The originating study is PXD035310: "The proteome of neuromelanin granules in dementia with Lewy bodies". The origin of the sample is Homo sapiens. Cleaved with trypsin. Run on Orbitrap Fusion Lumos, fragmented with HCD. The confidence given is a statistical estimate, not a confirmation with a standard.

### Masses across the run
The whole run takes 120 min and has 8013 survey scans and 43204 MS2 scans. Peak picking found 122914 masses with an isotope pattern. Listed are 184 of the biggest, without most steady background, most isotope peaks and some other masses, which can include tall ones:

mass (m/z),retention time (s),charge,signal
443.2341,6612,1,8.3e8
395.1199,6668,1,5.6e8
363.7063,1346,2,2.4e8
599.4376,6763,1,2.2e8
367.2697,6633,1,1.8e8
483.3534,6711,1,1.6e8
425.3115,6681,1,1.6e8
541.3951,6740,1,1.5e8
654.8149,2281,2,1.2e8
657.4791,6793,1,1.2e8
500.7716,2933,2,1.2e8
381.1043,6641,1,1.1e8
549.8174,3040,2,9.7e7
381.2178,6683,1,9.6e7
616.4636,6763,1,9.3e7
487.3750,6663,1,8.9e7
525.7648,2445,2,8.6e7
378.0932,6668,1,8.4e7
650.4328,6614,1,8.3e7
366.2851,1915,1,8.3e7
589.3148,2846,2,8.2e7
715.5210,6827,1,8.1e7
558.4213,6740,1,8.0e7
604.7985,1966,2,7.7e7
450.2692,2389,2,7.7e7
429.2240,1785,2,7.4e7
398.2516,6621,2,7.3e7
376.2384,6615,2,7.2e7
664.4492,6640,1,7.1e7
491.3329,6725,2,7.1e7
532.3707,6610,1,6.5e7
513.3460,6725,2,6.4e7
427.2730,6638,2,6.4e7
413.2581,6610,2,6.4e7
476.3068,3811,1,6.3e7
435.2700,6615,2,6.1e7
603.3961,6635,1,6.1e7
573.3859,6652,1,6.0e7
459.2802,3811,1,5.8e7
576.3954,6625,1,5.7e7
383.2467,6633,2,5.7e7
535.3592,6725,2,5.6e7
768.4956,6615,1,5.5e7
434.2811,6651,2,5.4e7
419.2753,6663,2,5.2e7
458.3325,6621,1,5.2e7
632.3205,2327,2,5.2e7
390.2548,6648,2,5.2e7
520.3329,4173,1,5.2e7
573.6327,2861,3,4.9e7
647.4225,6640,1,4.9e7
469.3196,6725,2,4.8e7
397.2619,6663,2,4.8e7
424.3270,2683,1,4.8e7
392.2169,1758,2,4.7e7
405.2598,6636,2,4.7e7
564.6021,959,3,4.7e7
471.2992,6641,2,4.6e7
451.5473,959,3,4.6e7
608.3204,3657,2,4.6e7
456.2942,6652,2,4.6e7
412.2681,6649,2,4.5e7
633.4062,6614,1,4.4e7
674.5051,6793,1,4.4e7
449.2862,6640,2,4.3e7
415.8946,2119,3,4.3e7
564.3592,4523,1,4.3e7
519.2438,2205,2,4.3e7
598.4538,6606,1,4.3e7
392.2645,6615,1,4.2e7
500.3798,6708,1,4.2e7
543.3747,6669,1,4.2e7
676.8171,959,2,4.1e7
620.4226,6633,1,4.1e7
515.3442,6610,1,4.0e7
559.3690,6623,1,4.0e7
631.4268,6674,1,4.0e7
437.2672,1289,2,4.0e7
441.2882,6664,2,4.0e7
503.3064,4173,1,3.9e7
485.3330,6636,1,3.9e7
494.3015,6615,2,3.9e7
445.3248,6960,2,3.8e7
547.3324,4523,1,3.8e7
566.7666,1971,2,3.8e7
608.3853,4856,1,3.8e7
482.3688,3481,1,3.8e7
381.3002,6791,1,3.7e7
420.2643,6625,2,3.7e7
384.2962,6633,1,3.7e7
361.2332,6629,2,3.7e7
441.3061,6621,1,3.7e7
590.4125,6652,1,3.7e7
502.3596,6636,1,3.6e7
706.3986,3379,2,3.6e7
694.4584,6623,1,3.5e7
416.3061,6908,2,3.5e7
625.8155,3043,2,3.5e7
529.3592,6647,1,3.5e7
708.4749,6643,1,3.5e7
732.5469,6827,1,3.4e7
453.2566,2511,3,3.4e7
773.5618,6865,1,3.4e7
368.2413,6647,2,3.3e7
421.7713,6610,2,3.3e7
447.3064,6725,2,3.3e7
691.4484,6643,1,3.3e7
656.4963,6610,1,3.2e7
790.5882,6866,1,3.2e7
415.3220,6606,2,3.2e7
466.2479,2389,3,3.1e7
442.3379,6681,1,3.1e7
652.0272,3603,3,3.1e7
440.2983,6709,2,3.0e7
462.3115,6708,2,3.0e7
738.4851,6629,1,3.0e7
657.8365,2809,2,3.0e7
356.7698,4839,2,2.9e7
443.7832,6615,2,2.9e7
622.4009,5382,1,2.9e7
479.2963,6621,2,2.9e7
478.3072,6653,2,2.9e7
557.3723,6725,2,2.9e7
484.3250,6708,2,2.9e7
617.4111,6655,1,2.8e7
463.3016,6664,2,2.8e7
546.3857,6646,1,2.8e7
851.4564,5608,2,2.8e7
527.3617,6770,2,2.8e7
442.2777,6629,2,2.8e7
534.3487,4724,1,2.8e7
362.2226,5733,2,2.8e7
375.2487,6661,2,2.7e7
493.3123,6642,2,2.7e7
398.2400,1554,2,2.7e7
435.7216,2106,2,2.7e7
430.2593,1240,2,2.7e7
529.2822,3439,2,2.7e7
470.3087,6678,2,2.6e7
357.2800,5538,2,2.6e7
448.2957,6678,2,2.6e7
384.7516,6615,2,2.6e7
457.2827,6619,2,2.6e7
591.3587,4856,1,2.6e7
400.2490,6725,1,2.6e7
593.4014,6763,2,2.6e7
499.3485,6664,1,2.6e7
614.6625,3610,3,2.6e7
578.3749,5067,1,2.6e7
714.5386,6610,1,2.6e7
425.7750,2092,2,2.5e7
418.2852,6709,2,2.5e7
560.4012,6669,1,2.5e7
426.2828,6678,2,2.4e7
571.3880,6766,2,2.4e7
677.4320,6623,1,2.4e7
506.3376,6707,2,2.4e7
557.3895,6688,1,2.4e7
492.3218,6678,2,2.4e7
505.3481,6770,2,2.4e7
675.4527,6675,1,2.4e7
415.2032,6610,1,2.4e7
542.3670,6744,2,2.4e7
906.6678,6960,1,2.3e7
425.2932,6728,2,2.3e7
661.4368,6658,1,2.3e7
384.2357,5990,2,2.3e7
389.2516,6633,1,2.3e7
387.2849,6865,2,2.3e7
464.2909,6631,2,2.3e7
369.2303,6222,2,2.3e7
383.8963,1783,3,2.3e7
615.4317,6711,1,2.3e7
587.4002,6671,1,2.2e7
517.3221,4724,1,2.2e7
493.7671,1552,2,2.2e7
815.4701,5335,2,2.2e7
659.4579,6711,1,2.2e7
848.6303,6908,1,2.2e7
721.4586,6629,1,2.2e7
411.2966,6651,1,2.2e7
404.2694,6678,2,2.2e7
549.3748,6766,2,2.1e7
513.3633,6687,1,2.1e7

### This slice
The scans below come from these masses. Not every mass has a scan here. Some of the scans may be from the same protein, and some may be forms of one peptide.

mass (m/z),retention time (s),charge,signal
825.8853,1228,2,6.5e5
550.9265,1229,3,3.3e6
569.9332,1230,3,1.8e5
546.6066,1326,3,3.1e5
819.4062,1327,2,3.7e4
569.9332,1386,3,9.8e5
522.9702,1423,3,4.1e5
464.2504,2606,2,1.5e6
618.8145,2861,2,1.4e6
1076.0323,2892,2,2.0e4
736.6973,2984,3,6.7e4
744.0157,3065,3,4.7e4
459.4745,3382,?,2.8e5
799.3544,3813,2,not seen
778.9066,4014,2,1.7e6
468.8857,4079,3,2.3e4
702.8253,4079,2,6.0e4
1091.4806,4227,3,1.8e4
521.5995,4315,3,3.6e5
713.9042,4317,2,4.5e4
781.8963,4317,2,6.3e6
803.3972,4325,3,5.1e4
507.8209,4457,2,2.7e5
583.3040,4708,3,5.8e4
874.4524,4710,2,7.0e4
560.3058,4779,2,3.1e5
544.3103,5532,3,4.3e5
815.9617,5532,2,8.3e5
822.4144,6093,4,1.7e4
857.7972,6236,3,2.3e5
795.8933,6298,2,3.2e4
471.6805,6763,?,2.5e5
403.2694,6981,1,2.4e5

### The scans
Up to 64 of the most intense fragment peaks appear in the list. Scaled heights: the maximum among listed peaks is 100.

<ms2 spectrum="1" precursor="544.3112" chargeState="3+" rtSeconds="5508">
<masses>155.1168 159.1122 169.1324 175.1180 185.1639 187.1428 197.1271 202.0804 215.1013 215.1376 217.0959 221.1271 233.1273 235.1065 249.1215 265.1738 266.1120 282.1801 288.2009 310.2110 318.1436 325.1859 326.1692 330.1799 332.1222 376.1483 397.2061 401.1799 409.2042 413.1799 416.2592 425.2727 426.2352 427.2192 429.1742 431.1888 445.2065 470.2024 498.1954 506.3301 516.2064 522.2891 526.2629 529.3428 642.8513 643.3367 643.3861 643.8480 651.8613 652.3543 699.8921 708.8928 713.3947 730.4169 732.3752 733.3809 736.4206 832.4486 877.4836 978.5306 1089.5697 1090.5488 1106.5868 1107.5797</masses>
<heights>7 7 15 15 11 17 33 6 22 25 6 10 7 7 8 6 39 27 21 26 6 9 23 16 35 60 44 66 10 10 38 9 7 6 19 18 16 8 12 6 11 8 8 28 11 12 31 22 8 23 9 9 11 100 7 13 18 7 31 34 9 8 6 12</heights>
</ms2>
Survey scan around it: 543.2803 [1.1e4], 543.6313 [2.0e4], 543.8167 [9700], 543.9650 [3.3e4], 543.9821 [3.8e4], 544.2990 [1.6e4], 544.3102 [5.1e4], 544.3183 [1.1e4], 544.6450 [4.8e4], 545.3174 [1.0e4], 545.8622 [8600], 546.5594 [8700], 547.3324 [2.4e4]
Possible identities:
#1 ITIPVQ[+0.9840]TFSNLQIR: 98%
From: Glial fibrillary acidic protein (GFAP, P14136)
Peak labels: y1 +R = 175.1180 | y2 +I = 288.2009 | y3 +Q = 416.2592 | y4 +L = 529.3428 | y4^2+ = 265.1738 | y5 +N = 643.3861 | y6 +S = 730.4169 | y7 +F = 877.4836 | y8 +T = 978.5306 | y9 +Q[+0.9840] = 1107.5797 | y11^2+ +PV = 652.3543 | y12^2+ +I = 708.8928 | b2 +IT = 215.1376 | b4 +IP = 425.2727 | y6-NH3 = 713.3947 | y9-H2O = 1089.5697 | y9-NH3 = 1090.5488 | y12-H2O^2+ = 699.8921 | b2-H2O = 197.1271 | b3-H2O = 310.2110 | b5-H2O = 506.3301 | b7-H2O = 736.4206 | a2 = 187.1428 | int. SN = 202.0804 | int. FS-H2O = 217.0959 | int. TF-CO = 221.1271 | int. FS = 235.1065 | int. TF = 249.1215 | int. PVQ[+0.9840] = 326.1692 | int. PVQ[+0.9840]T = 427.2192

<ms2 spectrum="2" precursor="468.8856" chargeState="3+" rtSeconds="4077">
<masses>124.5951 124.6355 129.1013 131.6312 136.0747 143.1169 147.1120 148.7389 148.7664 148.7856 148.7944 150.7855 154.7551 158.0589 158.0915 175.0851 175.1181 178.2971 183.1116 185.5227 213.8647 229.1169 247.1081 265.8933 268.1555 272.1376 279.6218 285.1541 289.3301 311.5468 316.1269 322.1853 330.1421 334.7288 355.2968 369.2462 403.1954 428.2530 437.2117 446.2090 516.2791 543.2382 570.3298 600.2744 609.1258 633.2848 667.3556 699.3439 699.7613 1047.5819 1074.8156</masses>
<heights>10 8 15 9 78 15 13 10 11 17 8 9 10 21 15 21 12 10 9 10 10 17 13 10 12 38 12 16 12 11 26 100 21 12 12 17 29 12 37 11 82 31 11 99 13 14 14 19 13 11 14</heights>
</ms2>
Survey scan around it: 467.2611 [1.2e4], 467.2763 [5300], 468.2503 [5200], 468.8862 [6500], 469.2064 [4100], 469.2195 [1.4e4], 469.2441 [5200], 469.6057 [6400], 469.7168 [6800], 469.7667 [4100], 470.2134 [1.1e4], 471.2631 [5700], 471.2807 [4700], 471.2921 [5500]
Possible identities:
#1 NAVEEYVYDFR: 99%
From: Heat shock 70 kDa protein 4L (HSPA4L, O95757)
Peak labels: y1 +R = 175.1181 | y2 +F = 322.1853 | y3 +D = 437.2117 | y4 +Y = 600.2744 | y5 +V = 699.3439 | b3 +NAV = 285.1541 | b5 +EE = 543.2382 | a2 = 158.0915 | immonium Y = 136.0747

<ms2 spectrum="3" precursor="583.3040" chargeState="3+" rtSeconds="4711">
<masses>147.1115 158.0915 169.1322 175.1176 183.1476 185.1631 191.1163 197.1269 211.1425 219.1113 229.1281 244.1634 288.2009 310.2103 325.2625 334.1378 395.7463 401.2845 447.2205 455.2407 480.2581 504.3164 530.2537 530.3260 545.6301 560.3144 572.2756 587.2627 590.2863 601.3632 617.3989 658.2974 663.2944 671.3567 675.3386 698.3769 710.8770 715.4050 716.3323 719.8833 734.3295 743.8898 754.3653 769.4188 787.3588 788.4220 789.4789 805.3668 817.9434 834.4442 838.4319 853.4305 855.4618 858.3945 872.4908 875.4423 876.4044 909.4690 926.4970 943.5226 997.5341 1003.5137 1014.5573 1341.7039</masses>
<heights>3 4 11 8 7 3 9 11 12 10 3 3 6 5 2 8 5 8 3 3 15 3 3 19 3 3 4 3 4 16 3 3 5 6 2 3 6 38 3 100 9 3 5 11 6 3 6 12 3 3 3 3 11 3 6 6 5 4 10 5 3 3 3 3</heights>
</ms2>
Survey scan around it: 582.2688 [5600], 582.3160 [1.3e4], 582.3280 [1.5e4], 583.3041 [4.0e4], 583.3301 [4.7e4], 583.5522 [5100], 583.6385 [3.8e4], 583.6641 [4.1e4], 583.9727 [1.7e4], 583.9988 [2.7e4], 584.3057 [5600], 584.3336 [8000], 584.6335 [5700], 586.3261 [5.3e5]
Possible identities:
#1 FADLTDAAAR[+0.9840]NAELLR: 90%
From: Glial fibrillary acidic protein (GFAP, P14136)
Peak labels: y1 +R = 175.1176 | y2 +L = 288.2009 | y3 +L = 401.2845 | y4 +E = 530.3260 | y5 +A = 601.3632 | y6 +N = 715.4050 | y7 +R[+0.9840] = 872.4908 | y8 +A = 943.5226 | y9 +A = 1014.5573 | b2 +FA = 219.1113 | b3 +D = 334.1378 | b4 +L = 447.2205 | b6 +TD = 663.2944 | b7 +A = 734.3295 | b8 +A = 805.3668 | b9 +A = 876.4044 | y1-NH3 = 158.0915 | y6-NH3 = 698.3769 | y7-NH3 = 855.4618 | y8-NH3 = 926.4970 | y9-NH3 = 997.5341 | b5-H2O = 530.2537 | b8-H2O = 787.3588 | b9-H2O = 858.3945 | a2 = 191.1163 | int. AR[+0.9840] = 229.1281

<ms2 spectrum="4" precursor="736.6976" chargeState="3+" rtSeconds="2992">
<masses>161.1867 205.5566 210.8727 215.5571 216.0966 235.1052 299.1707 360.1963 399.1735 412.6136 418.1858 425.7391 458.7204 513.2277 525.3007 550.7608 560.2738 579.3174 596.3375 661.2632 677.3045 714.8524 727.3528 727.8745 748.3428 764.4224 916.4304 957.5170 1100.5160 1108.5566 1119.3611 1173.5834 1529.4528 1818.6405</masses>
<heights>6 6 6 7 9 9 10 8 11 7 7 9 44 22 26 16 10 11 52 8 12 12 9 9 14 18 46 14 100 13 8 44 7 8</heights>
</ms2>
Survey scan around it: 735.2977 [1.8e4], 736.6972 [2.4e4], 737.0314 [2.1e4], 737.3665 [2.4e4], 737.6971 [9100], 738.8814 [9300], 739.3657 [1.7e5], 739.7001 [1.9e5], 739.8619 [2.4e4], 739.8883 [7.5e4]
Possible identities:
#1 [+57.0215]-VPSALAPASQEPSPAASAEADGK: 35%
From: Dynamin-1-like protein (DNM1L, O00429), if the peptide is right
Peak labels: y7 = 677.3045 | y8 +A = 748.3428 | y10 +PA = 916.4304 | y10^2+ = 458.7204 | y12 +PS = 1100.5160 | y12^2+ = 550.7608 | b5 = 525.3007 | b6 +A = 596.3375 | b8 +PA = 764.4224 | b11 +SQE = 1108.5566 | int. SQ = 216.0966 | int. PASQE = 513.2277

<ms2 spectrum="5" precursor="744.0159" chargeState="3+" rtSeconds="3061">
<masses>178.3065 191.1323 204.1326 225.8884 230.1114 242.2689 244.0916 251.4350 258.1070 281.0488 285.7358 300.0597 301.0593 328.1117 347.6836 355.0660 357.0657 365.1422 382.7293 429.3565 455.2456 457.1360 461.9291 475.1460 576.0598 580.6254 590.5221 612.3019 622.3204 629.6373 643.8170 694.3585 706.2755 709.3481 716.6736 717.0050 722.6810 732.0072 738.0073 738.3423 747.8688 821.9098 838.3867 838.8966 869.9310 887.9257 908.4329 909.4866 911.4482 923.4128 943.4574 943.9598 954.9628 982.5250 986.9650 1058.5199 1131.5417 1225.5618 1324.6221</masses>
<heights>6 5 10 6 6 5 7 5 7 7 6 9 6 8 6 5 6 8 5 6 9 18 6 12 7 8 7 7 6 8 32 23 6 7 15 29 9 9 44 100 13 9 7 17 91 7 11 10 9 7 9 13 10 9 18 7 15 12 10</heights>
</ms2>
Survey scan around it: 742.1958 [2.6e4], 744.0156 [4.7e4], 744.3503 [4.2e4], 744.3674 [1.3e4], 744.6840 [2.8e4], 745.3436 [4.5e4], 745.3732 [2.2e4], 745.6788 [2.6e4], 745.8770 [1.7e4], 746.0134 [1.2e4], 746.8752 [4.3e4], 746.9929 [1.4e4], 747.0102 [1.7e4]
Possible identities:
#1 QESM[+15.9949]PFAVVGSDKEYQVN[+0.9840]GK: 85%
#2 QESM[+15.9949]PFAVVGSDKEYQ[+0.9840]VNGK: 5%
The peaks do not settle the modification site.
From: Neuronal-specific septin-3 (SEPTIN3, Q9UH03)
Peak labels, assuming the first: y2 +GK = 204.1326 | y6 = 709.3481 | y7 +E = 838.3867 | y11 = 1225.5618 | y12 +V = 1324.6221 | y14^2+ +AV = 747.8688 | y16^2+ +PF = 869.9310 | y17^2+ +M[+15.9949] = 943.4574 | y18^2+ +S = 986.9650 | b2 +QE = 258.1070 | y17-CH4SO^2+ = 911.4482 | y18-CH4SO^2+ = 954.9628 | b3-NH3 = 328.1117 | b4-NH3 = 475.1460 | a2 = 230.1114 | precursor-CH4SO^3+ = 722.6810 | precursor-H2O^3+ = 738.0073 | precursor-NH3^3+ = 738.3423 | y17^2+ isotope = 943.9598

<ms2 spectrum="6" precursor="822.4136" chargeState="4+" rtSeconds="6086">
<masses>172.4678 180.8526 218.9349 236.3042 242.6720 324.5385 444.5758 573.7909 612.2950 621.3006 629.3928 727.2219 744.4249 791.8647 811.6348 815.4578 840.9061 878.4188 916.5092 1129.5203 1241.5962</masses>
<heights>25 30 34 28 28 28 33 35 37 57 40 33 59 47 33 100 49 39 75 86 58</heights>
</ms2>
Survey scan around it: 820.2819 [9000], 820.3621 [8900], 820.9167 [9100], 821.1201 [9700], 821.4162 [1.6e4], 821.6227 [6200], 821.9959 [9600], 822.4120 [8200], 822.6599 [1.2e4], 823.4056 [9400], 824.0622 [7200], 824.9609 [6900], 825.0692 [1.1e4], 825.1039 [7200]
Possible identities: unassigned

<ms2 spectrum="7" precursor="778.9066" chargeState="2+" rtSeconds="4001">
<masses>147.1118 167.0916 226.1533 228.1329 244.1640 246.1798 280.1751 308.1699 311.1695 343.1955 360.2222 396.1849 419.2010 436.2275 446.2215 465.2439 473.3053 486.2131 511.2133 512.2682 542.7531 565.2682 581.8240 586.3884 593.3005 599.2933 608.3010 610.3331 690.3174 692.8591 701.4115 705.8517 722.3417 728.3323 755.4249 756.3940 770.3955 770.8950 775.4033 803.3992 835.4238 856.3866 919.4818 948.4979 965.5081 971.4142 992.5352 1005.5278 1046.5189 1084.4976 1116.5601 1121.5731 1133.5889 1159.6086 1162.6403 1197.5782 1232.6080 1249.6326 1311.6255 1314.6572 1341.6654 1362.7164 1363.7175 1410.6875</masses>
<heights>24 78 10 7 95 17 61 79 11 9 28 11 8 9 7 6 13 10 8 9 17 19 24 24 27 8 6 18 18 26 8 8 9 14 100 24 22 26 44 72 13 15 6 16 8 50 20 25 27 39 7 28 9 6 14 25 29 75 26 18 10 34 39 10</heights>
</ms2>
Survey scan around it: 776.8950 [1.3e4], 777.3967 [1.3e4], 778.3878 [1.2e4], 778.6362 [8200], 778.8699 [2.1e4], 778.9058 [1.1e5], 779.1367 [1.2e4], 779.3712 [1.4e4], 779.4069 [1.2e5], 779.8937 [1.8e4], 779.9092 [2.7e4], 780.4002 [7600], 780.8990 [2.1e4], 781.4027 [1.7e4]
Possible identities:
#1 H[+57.0215]LQEYQDLLNVK: 75%
#2 [+57.0215]-HLQEYQDLLNVK: 10%
The peaks do not settle the modification site.
From: Glial fibrillary acidic protein (GFAP, P14136)
Peak labels, assuming the first: y1 +K = 147.1118 | y2 +V = 246.1798 | y3 +N = 360.2222 | y4 +L = 473.3053 | y5 +L = 586.3884 | y6 +D = 701.4115 | y8 +YQ = 992.5352 | y9 +E = 1121.5731 | y10 +Q = 1249.6326 | y11 +L = 1362.7164 | b2 +H[+57.0215]L = 308.1699 | b3 +Q = 436.2275 | b4 +E = 565.2682 | b5 +Y = 728.3323 | b6 +Q = 856.3866 | b7 +D = 971.4142 | b7^2+ = 486.2131 | b8 +L = 1084.4976 | b8^2+ = 542.7531 | b9 +L = 1197.5782 | b9^2+ = 599.2933 | b10 +N = 1311.6255 | b11 +V = 1410.6875 | b11^2+ = 705.8517 | y3-NH3 = 343.1955 | y10-NH3 = 1232.6080 | b3-NH3 = 419.2010 | a1 = 167.0916 | a2 = 280.1751 | precursor-NH3^2+ = 770.3955 | int. LN = 228.1329 | precursor-NH3^2+ isotope = 770.8950 | y11 isotope = 1363.7175

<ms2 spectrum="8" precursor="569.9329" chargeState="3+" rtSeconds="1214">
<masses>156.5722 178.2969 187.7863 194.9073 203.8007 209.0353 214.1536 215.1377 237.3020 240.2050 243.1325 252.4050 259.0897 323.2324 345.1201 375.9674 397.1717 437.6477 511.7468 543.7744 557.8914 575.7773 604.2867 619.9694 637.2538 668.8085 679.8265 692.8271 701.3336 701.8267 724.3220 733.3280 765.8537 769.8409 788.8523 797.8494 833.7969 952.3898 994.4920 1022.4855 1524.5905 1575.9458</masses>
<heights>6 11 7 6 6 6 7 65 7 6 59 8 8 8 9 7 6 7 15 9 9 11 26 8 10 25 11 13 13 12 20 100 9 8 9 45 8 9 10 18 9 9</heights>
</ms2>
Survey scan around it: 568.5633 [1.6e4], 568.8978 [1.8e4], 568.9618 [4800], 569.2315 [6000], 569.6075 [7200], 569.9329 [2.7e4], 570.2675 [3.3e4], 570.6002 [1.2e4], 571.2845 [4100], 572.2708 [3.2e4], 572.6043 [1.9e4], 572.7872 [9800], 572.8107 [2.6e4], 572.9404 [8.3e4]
Possible identities:
#1 LEEEGQSLK[+57.0215]DEM[+15.9949]AR: 65%
From: Glial fibrillary acidic protein (GFAP, P14136), if the peptide is right
Peak labels: y5 = 637.2538 | y8 +SLK[+57.0215] = 1022.4855 | y8^2+ = 511.7468 | y9^2+ +Q = 575.7773 | y10^2+ +G = 604.2867 | y11^2+ +E = 668.8085 | y12^2+ +E = 733.3280 | y13^2+ +E = 797.8494 | b2 +LE = 243.1325 | y9-CH4SO^2+ = 543.7744 | y12-CH4SO^2+ = 701.3336 | y12-H2O^2+ = 724.3220 | y13-CH4SO^2+ = 765.8537 | a2 = 215.1377 | int. EE = 259.0897

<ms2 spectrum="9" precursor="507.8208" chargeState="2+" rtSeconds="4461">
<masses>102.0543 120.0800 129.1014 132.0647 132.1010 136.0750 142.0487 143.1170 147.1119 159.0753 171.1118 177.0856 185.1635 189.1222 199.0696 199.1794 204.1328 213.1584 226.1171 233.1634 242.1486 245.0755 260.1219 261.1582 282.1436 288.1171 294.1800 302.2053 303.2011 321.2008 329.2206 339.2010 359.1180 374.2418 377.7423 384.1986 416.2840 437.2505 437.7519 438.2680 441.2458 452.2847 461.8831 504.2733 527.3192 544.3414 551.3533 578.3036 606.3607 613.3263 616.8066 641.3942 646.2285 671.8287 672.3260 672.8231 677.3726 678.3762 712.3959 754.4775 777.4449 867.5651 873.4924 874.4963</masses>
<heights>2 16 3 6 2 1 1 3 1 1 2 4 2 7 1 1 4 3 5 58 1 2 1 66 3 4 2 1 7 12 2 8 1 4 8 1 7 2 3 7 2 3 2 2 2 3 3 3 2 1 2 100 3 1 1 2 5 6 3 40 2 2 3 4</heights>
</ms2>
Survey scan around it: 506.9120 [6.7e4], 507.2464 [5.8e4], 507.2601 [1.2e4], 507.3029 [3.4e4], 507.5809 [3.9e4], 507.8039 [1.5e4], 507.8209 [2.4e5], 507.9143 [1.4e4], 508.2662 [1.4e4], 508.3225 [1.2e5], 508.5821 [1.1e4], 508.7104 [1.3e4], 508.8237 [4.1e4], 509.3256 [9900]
Possible identities:
#1 FIIPGLKLN: 98%
From: Apolipoprotein B-100 (APOB, P04114)
Peak labels: y5 = 544.3414 | y6^2+ +P = 321.2008 | y7 +I = 754.4775 | y7^2+ = 377.7423 | y8 +I = 867.5651 | b2 +FI = 261.1582 | b3 +I = 374.2418 | b6 +PGL = 641.3942 | y5-NH3 = 527.3192 | a2 = 233.1634 | int. GL-CO = 143.1170 | int. GL = 171.1118 | immonium F = 120.0800

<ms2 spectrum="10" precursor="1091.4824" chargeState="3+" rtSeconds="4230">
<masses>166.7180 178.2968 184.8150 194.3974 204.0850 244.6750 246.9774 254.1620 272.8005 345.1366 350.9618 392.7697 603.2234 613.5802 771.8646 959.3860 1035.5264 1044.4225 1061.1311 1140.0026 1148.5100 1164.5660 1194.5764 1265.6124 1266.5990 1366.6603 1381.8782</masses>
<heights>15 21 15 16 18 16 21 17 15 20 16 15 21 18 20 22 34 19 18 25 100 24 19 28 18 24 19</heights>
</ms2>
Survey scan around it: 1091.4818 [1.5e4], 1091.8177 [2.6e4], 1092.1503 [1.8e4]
Possible identities:
#1 DQTEESSSLPTESQEEETTENSTLESLSGK: 60%
From: Metabotropic glycine receptor (GPR158, Q5T848), if the peptide is right
Peak labels: y10 = 1035.5264 | y11 +E = 1164.5660 | y12 +T = 1265.6124 | y13 +T = 1366.6603 | y21^2+ = 1148.5100 | b3 +DQT = 345.1366 | b5 +EE = 603.2234 | y21-NH3^2+ = 1140.0026 | b9-H2O = 959.3860

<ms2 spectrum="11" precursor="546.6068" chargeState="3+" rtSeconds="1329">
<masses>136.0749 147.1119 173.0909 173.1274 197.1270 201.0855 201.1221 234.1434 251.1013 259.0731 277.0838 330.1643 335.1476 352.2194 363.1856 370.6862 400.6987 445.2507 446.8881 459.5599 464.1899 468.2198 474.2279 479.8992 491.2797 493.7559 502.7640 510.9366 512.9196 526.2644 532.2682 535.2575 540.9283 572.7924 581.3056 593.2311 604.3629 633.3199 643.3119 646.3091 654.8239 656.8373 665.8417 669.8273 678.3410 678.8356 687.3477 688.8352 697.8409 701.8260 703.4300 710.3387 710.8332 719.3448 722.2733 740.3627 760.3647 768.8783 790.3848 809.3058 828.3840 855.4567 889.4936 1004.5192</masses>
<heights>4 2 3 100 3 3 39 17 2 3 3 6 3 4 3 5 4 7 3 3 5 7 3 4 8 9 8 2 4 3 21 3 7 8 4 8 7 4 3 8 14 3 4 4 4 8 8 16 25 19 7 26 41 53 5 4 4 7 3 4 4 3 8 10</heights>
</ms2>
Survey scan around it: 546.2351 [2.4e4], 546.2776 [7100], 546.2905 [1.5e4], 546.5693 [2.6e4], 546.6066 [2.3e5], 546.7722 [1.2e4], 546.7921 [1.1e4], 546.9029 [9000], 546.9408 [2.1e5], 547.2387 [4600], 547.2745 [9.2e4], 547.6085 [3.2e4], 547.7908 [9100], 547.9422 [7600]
Possible identities:
#1 TVEM[+15.9949]R[+0.9840]DGEVIKESK: 90%
From: Glial fibrillary acidic protein (GFAP, P14136)
Peak labels: y1 +K = 147.1119 | y2 +S = 234.1434 | y3 +E = 363.1856 | y4 +K = 491.2797 | y5 +I = 604.3629 | y6 +V = 703.4300 | y6^2+ = 352.2194 | y8 +GE = 889.4936 | y8^2+ = 445.2507 | y9 +D = 1004.5192 | y9^2+ = 502.7640 | y10^2+ +R[+0.9840] = 581.3056 | y11^2+ +M[+15.9949] = 654.8239 | y12^2+ +E = 719.3448 | y12^3+ = 479.8992 | y13^2+ +V = 768.8783 | y13^3+ = 512.9196 | b2 +TV = 201.1221 | b3 +E = 330.1643 | y3-H2O^2+ = 173.0909 | y9-H2O^2+ = 493.7559 | y10-NH3^2+ = 572.7924 | y11-NH3^2+ = 646.3091 | y12-CH4SO^2+ = 687.3477 | y12-H2O^2+ = 710.3387 | y12-NH3^2+ = 710.8332 | y13-NH3^2+ = 760.3647 | a2 = 173.1274 | precursor-NH3^3+ = 540.9283 | int. EM[+15.9949]-H2O = 259.0731 | int. EM[+15.9949] = 277.0838

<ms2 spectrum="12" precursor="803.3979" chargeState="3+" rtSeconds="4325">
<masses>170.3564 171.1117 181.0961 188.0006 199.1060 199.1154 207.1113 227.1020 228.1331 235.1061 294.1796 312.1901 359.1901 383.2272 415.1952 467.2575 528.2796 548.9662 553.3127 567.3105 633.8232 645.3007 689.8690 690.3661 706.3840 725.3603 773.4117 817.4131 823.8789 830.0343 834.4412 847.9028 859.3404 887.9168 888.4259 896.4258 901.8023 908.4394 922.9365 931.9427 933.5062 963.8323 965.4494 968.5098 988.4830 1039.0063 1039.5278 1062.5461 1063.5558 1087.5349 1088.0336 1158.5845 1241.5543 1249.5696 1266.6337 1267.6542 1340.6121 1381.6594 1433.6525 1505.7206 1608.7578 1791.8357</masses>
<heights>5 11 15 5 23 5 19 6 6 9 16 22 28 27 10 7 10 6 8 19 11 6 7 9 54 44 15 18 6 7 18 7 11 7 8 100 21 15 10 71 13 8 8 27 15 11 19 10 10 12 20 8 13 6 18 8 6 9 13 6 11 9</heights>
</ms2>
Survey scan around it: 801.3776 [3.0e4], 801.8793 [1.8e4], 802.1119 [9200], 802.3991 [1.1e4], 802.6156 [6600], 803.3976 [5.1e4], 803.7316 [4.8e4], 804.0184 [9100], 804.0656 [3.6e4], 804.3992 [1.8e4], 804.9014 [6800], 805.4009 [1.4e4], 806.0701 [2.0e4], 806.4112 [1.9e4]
Possible identities:
#1 YAPTIAPSPEDGFEVQPLHPDK: 99%
From: Sodium- and chloride-dependent glycine transporter 1 (SLC6A9, P48067)
Peak labels: y3 +PDK = 359.1901 | y6 +PLH = 706.3840 | y7 +Q = 834.4412 | y8 +V = 933.5062 | y8^2+ = 467.2575 | y9 +E = 1062.5461 | y11 +GF = 1266.6337 | y11^2+ = 633.8232 | y12 +D = 1381.6594 | y15^2+ +SPE = 847.9028 | y16 +P = 1791.8357 | y16^2+ = 896.4258 | y17^2+ +A = 931.9427 | y18^2+ +I = 988.4830 | y19^2+ +T = 1039.0063 | y20^2+ +P = 1087.5349 | y20^3+ = 725.3603 | b2 +YA = 235.1061 | y7-NH3 = 817.4131 | y16-NH3^2+ = 887.9168 | y17-H2O^2+ = 922.9365 | b4-H2O = 415.1952 | b5-H2O = 528.2796 | a2 = 207.1113 | int. PT-CO = 171.1117 | int. PT-H2O = 181.0961 | int. PT = 199.1060 | int. PE = 227.1020 | int. VQ = 228.1331 | int. PTI-H2O = 294.1796 | int. PTI = 312.1901 | int. APTI = 383.2272 | int. PTIAPS = 567.3105 | y16-NH3^2+ isotope = 888.4259 | y9 isotope = 1063.5558 | y20^2+ isotope = 1088.0336

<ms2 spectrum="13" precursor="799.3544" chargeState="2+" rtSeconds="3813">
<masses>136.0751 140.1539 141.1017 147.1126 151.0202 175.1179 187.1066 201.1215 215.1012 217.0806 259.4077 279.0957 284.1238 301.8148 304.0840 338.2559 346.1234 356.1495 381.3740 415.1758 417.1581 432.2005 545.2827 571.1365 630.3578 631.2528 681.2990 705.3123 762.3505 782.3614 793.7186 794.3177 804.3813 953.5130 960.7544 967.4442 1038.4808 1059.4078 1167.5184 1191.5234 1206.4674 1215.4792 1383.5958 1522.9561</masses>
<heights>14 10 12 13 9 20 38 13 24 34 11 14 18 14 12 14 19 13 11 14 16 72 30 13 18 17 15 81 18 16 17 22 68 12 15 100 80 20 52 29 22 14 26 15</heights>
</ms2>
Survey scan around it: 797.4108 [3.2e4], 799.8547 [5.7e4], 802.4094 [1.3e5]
Possible identities:
#1 DVSEEAYVC[+57.0215]LPC[+57.0215]R: 99%
From: Metabotropic glycine receptor (GPR158, Q5T848)
Peak labels: y1 +R = 175.1179 | y3 +PC[+57.0215] = 432.2005 | y4 +L = 545.2827 | y5 +C[+57.0215] = 705.3123 | y6 +V = 804.3813 | y7 +Y = 967.4442 | y8 +A = 1038.4808 | y9 +E = 1167.5184 | y11 +SE = 1383.5958 | b2 +DV = 215.1012 | b6 = 631.2528 | b7 +Y = 794.3177 | y3-NH3 = 415.1758 | b3-H2O = 284.1238 | a2 = 187.1066 | int. SE = 217.0806 | int. SEE = 346.1234 | int. SEEA = 417.1581 | immonium Y = 136.0751

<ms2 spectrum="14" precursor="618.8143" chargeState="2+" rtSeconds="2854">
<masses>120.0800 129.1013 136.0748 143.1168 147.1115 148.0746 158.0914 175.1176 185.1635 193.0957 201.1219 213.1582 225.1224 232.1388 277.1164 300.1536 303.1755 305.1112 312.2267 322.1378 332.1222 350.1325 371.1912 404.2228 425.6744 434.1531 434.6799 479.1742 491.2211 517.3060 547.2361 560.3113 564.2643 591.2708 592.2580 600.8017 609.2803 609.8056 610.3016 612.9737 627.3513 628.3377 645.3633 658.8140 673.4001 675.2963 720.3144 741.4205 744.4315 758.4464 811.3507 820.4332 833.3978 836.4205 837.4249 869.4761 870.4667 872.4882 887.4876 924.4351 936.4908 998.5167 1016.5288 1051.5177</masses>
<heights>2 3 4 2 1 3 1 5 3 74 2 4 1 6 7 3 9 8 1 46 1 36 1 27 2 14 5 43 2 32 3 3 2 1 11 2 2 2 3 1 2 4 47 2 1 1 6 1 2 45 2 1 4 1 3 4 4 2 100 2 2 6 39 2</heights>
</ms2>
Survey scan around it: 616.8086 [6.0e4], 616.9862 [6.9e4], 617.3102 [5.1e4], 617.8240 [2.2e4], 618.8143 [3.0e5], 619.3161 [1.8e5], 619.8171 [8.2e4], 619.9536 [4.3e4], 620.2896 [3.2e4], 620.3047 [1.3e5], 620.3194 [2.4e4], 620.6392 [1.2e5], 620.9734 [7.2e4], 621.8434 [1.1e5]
Possible identities:
#1 GYEKDVEQLR: 65%
From: Forkhead-associated domain-containing protein 1 (FHAD1, B1AJZ9), if the peptide is right
Peak labels: y1 +R = 175.1176 | y7 = 887.4876 | y8 +E = 1016.5288 | b3 +GYE = 350.1325 | y1-NH3 = 158.0914 | y5-NH3 = 627.3513 | y6-H2O^2+ = 371.1912 | y7-H2O = 869.4761 | y7-NH3 = 870.4667 | y8-H2O = 998.5167 | b3-H2O = 332.1222 | b6-NH3 = 675.2963 | a2 = 193.0957 | a3 = 322.1378 | precursor-H2O^2+ = 609.8056 | precursor-NH3^2+ = 610.3016 | immonium Y = 136.0748

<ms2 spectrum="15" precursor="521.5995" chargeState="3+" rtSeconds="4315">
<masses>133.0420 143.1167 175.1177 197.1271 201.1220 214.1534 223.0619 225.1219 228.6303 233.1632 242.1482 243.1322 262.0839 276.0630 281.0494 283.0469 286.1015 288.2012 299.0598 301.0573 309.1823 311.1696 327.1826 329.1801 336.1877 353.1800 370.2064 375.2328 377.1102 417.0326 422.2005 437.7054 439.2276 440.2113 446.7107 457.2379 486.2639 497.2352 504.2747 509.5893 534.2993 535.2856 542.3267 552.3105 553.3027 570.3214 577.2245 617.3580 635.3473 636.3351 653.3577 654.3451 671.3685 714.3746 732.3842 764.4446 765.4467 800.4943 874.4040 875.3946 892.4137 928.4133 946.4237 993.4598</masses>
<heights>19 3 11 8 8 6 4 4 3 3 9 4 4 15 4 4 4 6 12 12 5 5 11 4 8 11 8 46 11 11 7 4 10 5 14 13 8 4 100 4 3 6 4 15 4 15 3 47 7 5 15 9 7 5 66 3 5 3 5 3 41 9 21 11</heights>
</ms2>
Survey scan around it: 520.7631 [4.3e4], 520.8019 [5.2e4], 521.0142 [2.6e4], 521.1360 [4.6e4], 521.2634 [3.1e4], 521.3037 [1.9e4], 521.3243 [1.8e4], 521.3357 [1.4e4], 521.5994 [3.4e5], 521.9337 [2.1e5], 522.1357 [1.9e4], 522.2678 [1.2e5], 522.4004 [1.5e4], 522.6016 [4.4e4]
Possible identities:
#1 QLQSLTC[+57.0215]DLESLR: 99%
From: Glial fibrillary acidic protein (GFAP, P14136)
Peak labels: y1 +R = 175.1177 | y2 +L = 288.2012 | y3 +S = 375.2328 | y4 +E = 504.2747 | y5 +L = 617.3580 | y5^2+ = 309.1823 | y6 +D = 732.3842 | y7 +C[+57.0215] = 892.4137 | y7^2+ = 446.7107 | y8 +T = 993.4598 | y8^2+ = 497.2352 | b2 +QL = 242.1482 | b3 +Q = 370.2064 | b4 +S = 457.2379 | b5 +L = 570.3214 | b6 +T = 671.3685 | b8 +C[+57.0215]D = 946.4237 | y4-H2O = 486.2639 | y6-H2O = 714.3746 | y7-H2O = 874.4040 | y7-NH3 = 875.3946 | y7-H2O^2+ = 437.7054 | b2-NH3 = 225.1219 | b3-NH3 = 353.1800 | b4-H2O = 439.2276 | b4-NH3 = 440.2113 | b5-H2O = 552.3105 | b6-H2O = 653.3577 | b6-NH3 = 654.3451 | b8-H2O = 928.4133 | a2 = 214.1534 | a5 = 542.3267 | int. SL = 201.1220 | int. LE = 243.1322 | int. TC[+57.0215] = 262.0839 | int. C[+57.0215]D = 276.0630 | int. LQS-H2O = 311.1696 | int. LQS = 329.1801 | int. TC[+57.0215]D = 377.1102 | immonium C(cam) = 133.0420

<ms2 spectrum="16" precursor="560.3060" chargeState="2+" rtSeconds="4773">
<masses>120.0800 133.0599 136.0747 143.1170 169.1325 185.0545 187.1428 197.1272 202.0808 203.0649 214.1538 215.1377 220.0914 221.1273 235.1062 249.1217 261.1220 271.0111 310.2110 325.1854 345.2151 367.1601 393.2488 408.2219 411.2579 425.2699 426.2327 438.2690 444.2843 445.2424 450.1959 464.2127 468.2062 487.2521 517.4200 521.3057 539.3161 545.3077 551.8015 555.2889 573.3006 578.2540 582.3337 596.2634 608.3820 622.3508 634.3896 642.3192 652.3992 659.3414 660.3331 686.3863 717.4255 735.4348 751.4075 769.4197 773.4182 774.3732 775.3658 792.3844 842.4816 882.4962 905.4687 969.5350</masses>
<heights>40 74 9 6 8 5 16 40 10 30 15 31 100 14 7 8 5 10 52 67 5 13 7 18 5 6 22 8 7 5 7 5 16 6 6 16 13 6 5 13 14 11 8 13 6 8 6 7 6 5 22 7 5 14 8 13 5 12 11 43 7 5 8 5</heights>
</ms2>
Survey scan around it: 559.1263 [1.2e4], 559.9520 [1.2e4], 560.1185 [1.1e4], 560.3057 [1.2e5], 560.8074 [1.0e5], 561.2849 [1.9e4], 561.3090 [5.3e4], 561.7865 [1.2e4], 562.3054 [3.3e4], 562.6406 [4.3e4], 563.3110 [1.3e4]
Relative to scan 1, the neutral mass is about 511.31 Da lighter. Shared peaks include that scan's b2 and b4. Moved by the same mass: that scan's y9 to 596.2634 (y5 here).
Possible identities:
#1 ITIPVQTFSN: 99%
From: Glial fibrillary acidic protein (GFAP, P14136)
Peak labels: y1 +N = 133.0599 | y2 +S = 220.0914 | y3 +F = 367.1601 | y4 +T = 468.2062 | y5 +Q = 596.2634 | y7 +PV = 792.3844 | y8 +I = 905.4687 | b2 +IT = 215.1377 | b4 +IP = 425.2699 | b6 +VQ = 652.3992 | y2-H2O = 202.0808 | y2-NH3 = 203.0649 | y4-H2O = 450.1959 | y5-H2O = 578.2540 | y7-H2O = 774.3732 | b2-H2O = 197.1272 | b3-H2O = 310.2110 | b6-H2O = 634.3896 | b7-H2O = 735.4348 | b8-H2O = 882.4962 | b9-H2O = 969.5350 | a2 = 187.1428 | int. TF-CO = 221.1273 | int. FS = 235.1062 | int. TF = 249.1217 | int. PVQ = 325.1854 | int. TIPV = 411.2579 | int. PVQT = 426.2327 | int. IPVQ = 438.2690 | int. QTFS = 464.2127 | int. PVQTF = 573.3006 | int. PVQTFS = 660.3331 | immonium F = 120.0800

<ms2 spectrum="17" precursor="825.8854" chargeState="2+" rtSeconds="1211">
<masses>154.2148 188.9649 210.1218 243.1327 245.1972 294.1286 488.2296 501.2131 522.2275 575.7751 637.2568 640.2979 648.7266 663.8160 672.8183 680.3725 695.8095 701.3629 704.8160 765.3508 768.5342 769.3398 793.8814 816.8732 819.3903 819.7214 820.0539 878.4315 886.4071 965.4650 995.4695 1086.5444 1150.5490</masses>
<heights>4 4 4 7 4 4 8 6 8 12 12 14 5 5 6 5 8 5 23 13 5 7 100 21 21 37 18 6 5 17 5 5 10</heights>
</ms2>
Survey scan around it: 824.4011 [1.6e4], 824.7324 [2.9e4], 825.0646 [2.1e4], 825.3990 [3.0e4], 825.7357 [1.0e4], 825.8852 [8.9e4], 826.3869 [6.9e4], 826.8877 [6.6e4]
Possible identities:
#1 LEEEGQSLKDEM[+15.9949]AR: 99%
From: Glial fibrillary acidic protein (GFAP, P14136)
Peak labels: y4 = 522.2275 | y5 +D = 637.2568 | y6 +K = 765.3508 | y7 +L = 878.4315 | y8 +S = 965.4650 | y10 +GQ = 1150.5490 | y10^2+ = 575.7751 | y11^2+ +E = 640.2979 | y12^2+ +E = 704.8160 | y13^2+ +E = 769.3398 | b2 +LE = 243.1327 | b4 +EE = 501.2131 | b8 = 886.4071 | y10-CH4SO = 1086.5444 | y12-CH4SO^2+ = 672.8183 | y12-H2O^2+ = 695.8095 | precursor-CH4SO^2+ = 793.8814 | precursor-H2O^2+ = 816.8732

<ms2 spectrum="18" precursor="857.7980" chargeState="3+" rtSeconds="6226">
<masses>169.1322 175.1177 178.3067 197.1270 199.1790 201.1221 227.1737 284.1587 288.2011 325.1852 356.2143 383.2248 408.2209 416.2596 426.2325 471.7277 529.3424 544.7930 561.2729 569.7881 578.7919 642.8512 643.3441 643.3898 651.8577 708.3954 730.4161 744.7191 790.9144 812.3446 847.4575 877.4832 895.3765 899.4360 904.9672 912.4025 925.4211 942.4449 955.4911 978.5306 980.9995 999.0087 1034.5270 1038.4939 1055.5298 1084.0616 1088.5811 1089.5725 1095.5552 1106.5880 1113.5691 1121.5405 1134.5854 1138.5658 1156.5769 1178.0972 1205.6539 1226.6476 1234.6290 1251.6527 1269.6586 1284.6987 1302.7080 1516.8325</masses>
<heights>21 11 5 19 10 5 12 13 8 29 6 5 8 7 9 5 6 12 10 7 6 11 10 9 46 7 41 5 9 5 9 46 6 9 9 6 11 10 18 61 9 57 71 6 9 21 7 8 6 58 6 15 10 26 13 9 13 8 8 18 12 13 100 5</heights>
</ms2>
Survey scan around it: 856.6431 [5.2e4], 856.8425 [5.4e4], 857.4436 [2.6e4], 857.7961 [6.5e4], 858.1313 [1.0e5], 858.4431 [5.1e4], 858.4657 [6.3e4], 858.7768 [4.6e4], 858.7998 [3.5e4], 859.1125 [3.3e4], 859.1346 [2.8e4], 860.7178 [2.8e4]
Against scan 1, the neutral mass is about 940.46 Da heavier. Recurring here: that scan's y1, y2, y3, y4, y5, y6, y7 and y8.
Possible identities:
#1 LLEGEENR[+0.9840]ITIPVQTFSNLQIR: 98%
From: Glial fibrillary acidic protein (GFAP, P14136)
Peak labels: y1 +R = 175.1177 | y2 +I = 288.2011 | y3 +Q = 416.2596 | y4 +L = 529.3424 | y5 +N = 643.3898 | y6 +S = 730.4161 | y7 +F = 877.4832 | y8 +T = 978.5306 | y9 +Q = 1106.5880 | y10 +V = 1205.6539 | y11 +P = 1302.7080 | y11^2+ = 651.8577 | y12^2+ +I = 708.3954 | y13 +T = 1516.8325 | b2 +LL = 227.1737 | b3 +E = 356.2143 | b8 = 942.4449 | b8^2+ = 471.7277 | b9 +I = 1055.5298 | b10 +T = 1156.5769 | b10^2+ = 578.7919 | b11 +I = 1269.6586 | y9-H2O = 1088.5811 | y9-H2O^2+ = 544.7930 | y11-H2O = 1284.6987 | y11-H2O^2+ = 642.8512 | y11-NH3^2+ = 643.3441 | b8-NH3 = 925.4211 | b9-NH3 = 1038.4939 | b10-H2O = 1138.5658 | b10-H2O^2+ = 569.7881 | b11-H2O = 1251.6527 | a2 = 199.1790 | int. PV-CO = 169.1322 | int. PV = 197.1270 | int. PVQ = 325.1852 | int. PVQT = 426.2325

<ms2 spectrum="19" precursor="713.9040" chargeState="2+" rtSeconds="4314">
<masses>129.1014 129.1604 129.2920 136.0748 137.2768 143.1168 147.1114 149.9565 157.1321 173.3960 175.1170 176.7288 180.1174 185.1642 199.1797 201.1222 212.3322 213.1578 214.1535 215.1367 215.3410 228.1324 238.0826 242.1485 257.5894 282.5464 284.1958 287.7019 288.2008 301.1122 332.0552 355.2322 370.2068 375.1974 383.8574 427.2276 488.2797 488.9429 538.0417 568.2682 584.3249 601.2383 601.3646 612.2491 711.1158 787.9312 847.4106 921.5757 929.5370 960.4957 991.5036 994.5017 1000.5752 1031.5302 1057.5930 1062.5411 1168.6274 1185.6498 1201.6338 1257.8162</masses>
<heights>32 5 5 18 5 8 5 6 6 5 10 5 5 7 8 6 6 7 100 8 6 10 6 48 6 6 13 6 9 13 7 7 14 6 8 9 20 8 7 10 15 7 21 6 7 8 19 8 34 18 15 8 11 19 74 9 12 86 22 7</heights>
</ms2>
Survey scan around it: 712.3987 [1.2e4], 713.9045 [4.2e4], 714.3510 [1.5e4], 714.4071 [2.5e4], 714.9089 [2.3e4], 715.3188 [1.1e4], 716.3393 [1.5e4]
Possible identities:
#1 [+57.0215]-ALQGASQIIAEIR: 65%
From: Dynamin-1-like protein (DNM1L, O00429), if the peptide is right
Peak labels: y1 +R = 175.1170 | y2 +I = 288.2008 | y4 +AE = 488.2797 | y5 +I = 601.3646 | y8 +SQI = 929.5370 | y9 +A = 1000.5752 | y10 +G = 1057.5930 | y11 +Q = 1185.6498 | b2 +[+57.0215]-AL = 242.1485 | b3 +Q = 370.2068 | b4 +G = 427.2276 | y11-NH3 = 1168.6274 | y11-H2O^2+ = 584.3249 | b6-NH3 = 568.2682 | a2 = 214.1535 | int. QII = 355.2322

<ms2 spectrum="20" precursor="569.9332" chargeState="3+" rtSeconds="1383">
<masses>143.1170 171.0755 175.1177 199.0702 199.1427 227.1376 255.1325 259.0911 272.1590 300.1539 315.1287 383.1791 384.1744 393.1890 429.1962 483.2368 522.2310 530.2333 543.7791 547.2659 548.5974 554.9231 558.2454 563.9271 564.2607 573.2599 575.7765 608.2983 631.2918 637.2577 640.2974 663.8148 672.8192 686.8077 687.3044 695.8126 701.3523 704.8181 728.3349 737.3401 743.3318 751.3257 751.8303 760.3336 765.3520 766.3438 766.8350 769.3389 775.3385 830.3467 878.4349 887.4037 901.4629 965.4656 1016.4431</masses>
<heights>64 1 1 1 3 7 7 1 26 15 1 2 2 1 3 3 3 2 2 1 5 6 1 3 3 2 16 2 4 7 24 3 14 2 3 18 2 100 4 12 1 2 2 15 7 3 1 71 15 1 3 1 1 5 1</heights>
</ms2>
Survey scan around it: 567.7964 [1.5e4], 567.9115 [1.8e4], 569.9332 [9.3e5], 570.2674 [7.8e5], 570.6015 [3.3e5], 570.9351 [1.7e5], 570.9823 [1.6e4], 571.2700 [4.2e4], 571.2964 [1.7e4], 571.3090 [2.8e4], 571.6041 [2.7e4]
Against scan 17, the neutral mass is about 57.02 Da heavier. Shared peaks include scan 17's y5, y6, y7, y8, y10^2+, y11^2+, y12^2+ and y13^2+. Shifted by that mass: scan 17's b2 to 300.1539.
Possible identities:
#1 [+57.0215]-LEEEGQSLKDEM[+15.9949]AR: 80%
From: Glial fibrillary acidic protein (GFAP, P14136), if the peptide is right
Peak labels: y1 +R = 175.1177 | y3 +M[+15.9949]A = 393.1890 | y4 +E = 522.2310 | y5 +D = 637.2577 | y6 +K = 765.3520 | y6^2+ = 383.1791 | y7 +L = 878.4349 | y8 +S = 965.4656 | y8^2+ = 483.2368 | y9^2+ +Q = 547.2659 | y10^2+ +G = 575.7765 | y11^2+ +E = 640.2974 | y12^2+ +E = 704.8181 | y13^2+ +E = 769.3389 | b2 +[+57.0215]-LE = 300.1539 | b3 +E = 429.1962 | b7 = 830.3467 | y5-CH4SO = 573.2599 | y6-CH4SO = 701.3523 | y8-CH4SO = 901.4629 | y10-CH4SO^2+ = 543.7791 | y11-CH4SO^2+ = 608.2983 | y11-H2O^2+ = 631.2918 | y12-CH4SO^2+ = 672.8192 | y12-H2O^2+ = 695.8126 | y13-CH4SO^2+ = 737.3401 | y13-H2O^2+ = 760.3336 | a1 = 143.1170 | a2 = 272.1590 | precursor-CH4SO^3+ = 548.5974 | precursor-H2O^3+ = 563.9271 | int. EE = 259.0911 | int. EGQ = 315.1287 | precursor-H2O^3+ isotope = 564.2607

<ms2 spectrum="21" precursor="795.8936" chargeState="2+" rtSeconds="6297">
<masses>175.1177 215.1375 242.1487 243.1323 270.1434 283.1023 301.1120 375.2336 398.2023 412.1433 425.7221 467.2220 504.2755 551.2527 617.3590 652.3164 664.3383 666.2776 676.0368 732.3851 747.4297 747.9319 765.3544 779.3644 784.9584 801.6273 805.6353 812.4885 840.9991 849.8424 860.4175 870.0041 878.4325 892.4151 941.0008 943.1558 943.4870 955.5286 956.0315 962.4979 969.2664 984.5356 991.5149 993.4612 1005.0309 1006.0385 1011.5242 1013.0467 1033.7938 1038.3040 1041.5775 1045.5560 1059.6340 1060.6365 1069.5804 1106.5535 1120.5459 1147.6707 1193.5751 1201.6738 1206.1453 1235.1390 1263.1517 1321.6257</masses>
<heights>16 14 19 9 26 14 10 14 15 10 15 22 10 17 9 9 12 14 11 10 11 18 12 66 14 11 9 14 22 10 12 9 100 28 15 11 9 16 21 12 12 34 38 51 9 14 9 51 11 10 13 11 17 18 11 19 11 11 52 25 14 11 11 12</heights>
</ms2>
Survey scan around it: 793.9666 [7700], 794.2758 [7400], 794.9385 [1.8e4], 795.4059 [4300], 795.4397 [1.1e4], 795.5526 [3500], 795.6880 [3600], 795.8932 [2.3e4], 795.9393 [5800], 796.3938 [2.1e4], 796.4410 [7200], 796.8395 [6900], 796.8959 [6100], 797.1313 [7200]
Relative to scan 15, this peptide measures about 28.00 Da heavier. Shared peaks include scan 15's y1, y3, y4, y5, y6, y7 and y8. Shifted by that mass: scan 15's b2 to 270.1434, b3 to 398.2023.
Possible identities:
#1 [+27.9949]-QLQSLTC[+57.0215]DLESLR: 90%
From: Glial fibrillary acidic protein (GFAP, P14136)
Peak labels: y1 +R = 175.1177 | y3 +SL = 375.2336 | y4 +E = 504.2755 | y5 +L = 617.3590 | y6 +D = 732.3851 | y7 +C[+57.0215] = 892.4151 | y8 +T = 993.4612 | y9 +L = 1106.5535 | y10 +S = 1193.5751 | y11 +Q = 1321.6257 | b2 +[+27.9949]-QL = 270.1434 | b3 +Q = 398.2023 | y11-H2O^2+ = 652.3164 | b4-H2O = 467.2220 | a2 = 242.1487

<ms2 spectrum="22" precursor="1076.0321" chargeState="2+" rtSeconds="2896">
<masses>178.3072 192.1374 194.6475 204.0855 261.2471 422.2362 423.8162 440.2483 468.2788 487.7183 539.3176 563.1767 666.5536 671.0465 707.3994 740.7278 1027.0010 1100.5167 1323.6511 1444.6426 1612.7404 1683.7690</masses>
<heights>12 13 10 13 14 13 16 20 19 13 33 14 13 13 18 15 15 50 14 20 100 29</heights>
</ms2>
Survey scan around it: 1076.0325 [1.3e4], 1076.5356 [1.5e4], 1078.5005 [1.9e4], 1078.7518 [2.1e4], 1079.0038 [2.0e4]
Possible identities:
#1 VPSALAPASQEPSPAASAEADGK: 60%
From: Dynamin-1-like protein (DNM1L, O00429), if the peptide is right
Peak labels: y12 = 1100.5167 | y15 +SQE = 1444.6426 | y17 +PA = 1612.7404 | y18 +A = 1683.7690 | b5 = 468.2788 | b6 +A = 539.3176 | b8 +PA = 707.3994 | int. PSALA = 440.2483

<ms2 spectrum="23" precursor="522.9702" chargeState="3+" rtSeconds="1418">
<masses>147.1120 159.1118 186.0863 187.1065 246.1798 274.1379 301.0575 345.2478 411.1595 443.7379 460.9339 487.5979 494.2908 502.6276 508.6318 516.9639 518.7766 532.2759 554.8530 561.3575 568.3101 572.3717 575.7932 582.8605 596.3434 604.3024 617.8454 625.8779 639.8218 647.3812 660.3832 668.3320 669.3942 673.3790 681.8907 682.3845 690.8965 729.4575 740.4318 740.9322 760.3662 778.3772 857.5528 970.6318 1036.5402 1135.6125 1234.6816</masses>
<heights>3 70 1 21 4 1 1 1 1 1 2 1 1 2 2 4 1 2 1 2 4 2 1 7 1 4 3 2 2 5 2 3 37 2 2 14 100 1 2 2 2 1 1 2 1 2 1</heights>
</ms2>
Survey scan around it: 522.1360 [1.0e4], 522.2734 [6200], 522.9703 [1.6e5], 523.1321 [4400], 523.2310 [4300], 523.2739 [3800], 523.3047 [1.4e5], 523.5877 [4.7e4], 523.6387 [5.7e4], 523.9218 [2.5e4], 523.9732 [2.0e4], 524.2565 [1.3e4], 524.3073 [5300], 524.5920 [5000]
Possible identities:
#1 SVSEGHLKR[+0.9840]NIVVK: 50%
#2 SVSEGHLKRN[+0.9840]IVVK: 40%
The peaks do not settle the modification site.
From: Glial fibrillary acidic protein (GFAP, P14136)
Peak labels, assuming the first: y1 +K = 147.1120 | y2 +V = 246.1798 | y3 +V = 345.2478 | y5 +NI = 572.3717 | y6 +R[+0.9840] = 729.4575 | y7 +K = 857.5528 | y8 +L = 970.6318 | y10^2+ +GH = 582.8605 | y11^2+ +E = 647.3812 | y12^2+ +S = 690.8965 | y12^3+ = 460.9339 | y13^2+ +V = 740.4318 | b2 +SV = 187.1065 | b3 +S = 274.1379 | y12-H2O^2+ = 681.8907 | y12-NH3^2+ = 682.3845 | a2 = 159.1118 | precursor-H2O^3+ = 516.9639 | int. SEGH = 411.1595 | y13^2+ isotope = 740.9322

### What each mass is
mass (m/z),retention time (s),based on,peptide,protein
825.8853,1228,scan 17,LEEEGQSLKDEM[+15.9949]AR,GFAP
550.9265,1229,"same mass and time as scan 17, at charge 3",LEEEGQSLKDEM[+15.9949]AR,GFAP
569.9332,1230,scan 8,LEEEGQSLK[+57.0215]DEM[+15.9949]AR (uncertain),"GFAP, if the peptide is right"
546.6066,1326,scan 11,TVEM[+15.9949]R[+0.9840]DGEVIKESK,GFAP
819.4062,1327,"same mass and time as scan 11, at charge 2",TVEM[+15.9949]R[+0.9840]DGEVIKESK,GFAP
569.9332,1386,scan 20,[+57.0215]-LEEEGQSLKDEM[+15.9949]AR (uncertain),"GFAP, if the peptide is right"
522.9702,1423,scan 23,SVSEGHLKR[+0.9840]NIVVK (site uncertain),GFAP
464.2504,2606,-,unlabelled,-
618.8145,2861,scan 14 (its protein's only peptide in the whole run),GYEKDVEQLR (uncertain),"FHAD1, if the peptide is right (rests on one peptide)"
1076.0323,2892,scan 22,VPSALAPASQEPSPAASAEADGK (uncertain),"DNM1L, if the peptide is right"
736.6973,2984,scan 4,[+57.0215]-VPSALAPASQEPSPAASAEADGK (only a guess),"DNM1L, if the peptide is right"
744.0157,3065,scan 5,QESM[+15.9949]PFAVVGSDKEYQVN[+0.9840]GK (site uncertain),SEPTIN3
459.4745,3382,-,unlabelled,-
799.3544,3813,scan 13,DVSEEAYVC[+57.0215]LPC[+57.0215]R,GPR158
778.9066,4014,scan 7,H[+57.0215]LQEYQDLLNVK (site uncertain),GFAP
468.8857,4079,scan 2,NAVEEYVYDFR,HSPA4L
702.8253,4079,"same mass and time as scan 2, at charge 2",NAVEEYVYDFR,HSPA4L
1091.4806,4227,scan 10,DQTEESSSLPTESQEEETTENSTLESLSGK (uncertain),"GPR158, if the peptide is right"
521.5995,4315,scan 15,QLQSLTC[+57.0215]DLESLR,GFAP
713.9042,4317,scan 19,[+57.0215]-ALQGASQIIAEIR (uncertain),"DNM1L, if the peptide is right"
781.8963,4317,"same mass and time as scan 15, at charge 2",QLQSLTC[+57.0215]DLESLR,GFAP
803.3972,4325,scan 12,YAPTIAPSPEDGFEVQPLHPDK,SLC6A9
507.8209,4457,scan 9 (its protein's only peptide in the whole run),FIIPGLKLN,APOB (rests on one peptide)
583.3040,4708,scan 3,FADLTDAAAR[+0.9840]NAELLR,GFAP
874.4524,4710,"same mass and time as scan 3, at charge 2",FADLTDAAAR[+0.9840]NAELLR,GFAP
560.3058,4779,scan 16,ITIPVQTFSN,GFAP
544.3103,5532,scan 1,ITIPVQ[+0.9840]TFSNLQIR,GFAP
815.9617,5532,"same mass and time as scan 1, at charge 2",ITIPVQ[+0.9840]TFSNLQIR,GFAP
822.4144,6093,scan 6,unlabelled,-
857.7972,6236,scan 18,LLEGEENR[+0.9840]ITIPVQTFSNLQIR,GFAP
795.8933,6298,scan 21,[+27.9949]-QLQSLTC[+57.0215]DLESLR,GFAP
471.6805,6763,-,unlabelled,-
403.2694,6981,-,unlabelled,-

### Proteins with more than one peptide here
- Scans 1, 3, 7, 11, 15, 16, 17, 18, 21 and 23: 9 peptides of Glial fibrillary acidic protein (GFAP, P14136). These scans cover residues 261-276, 288-300, 331-356, 369-390 and 398-425 of its 432 residues. Scans 8 and 20 may belong here too.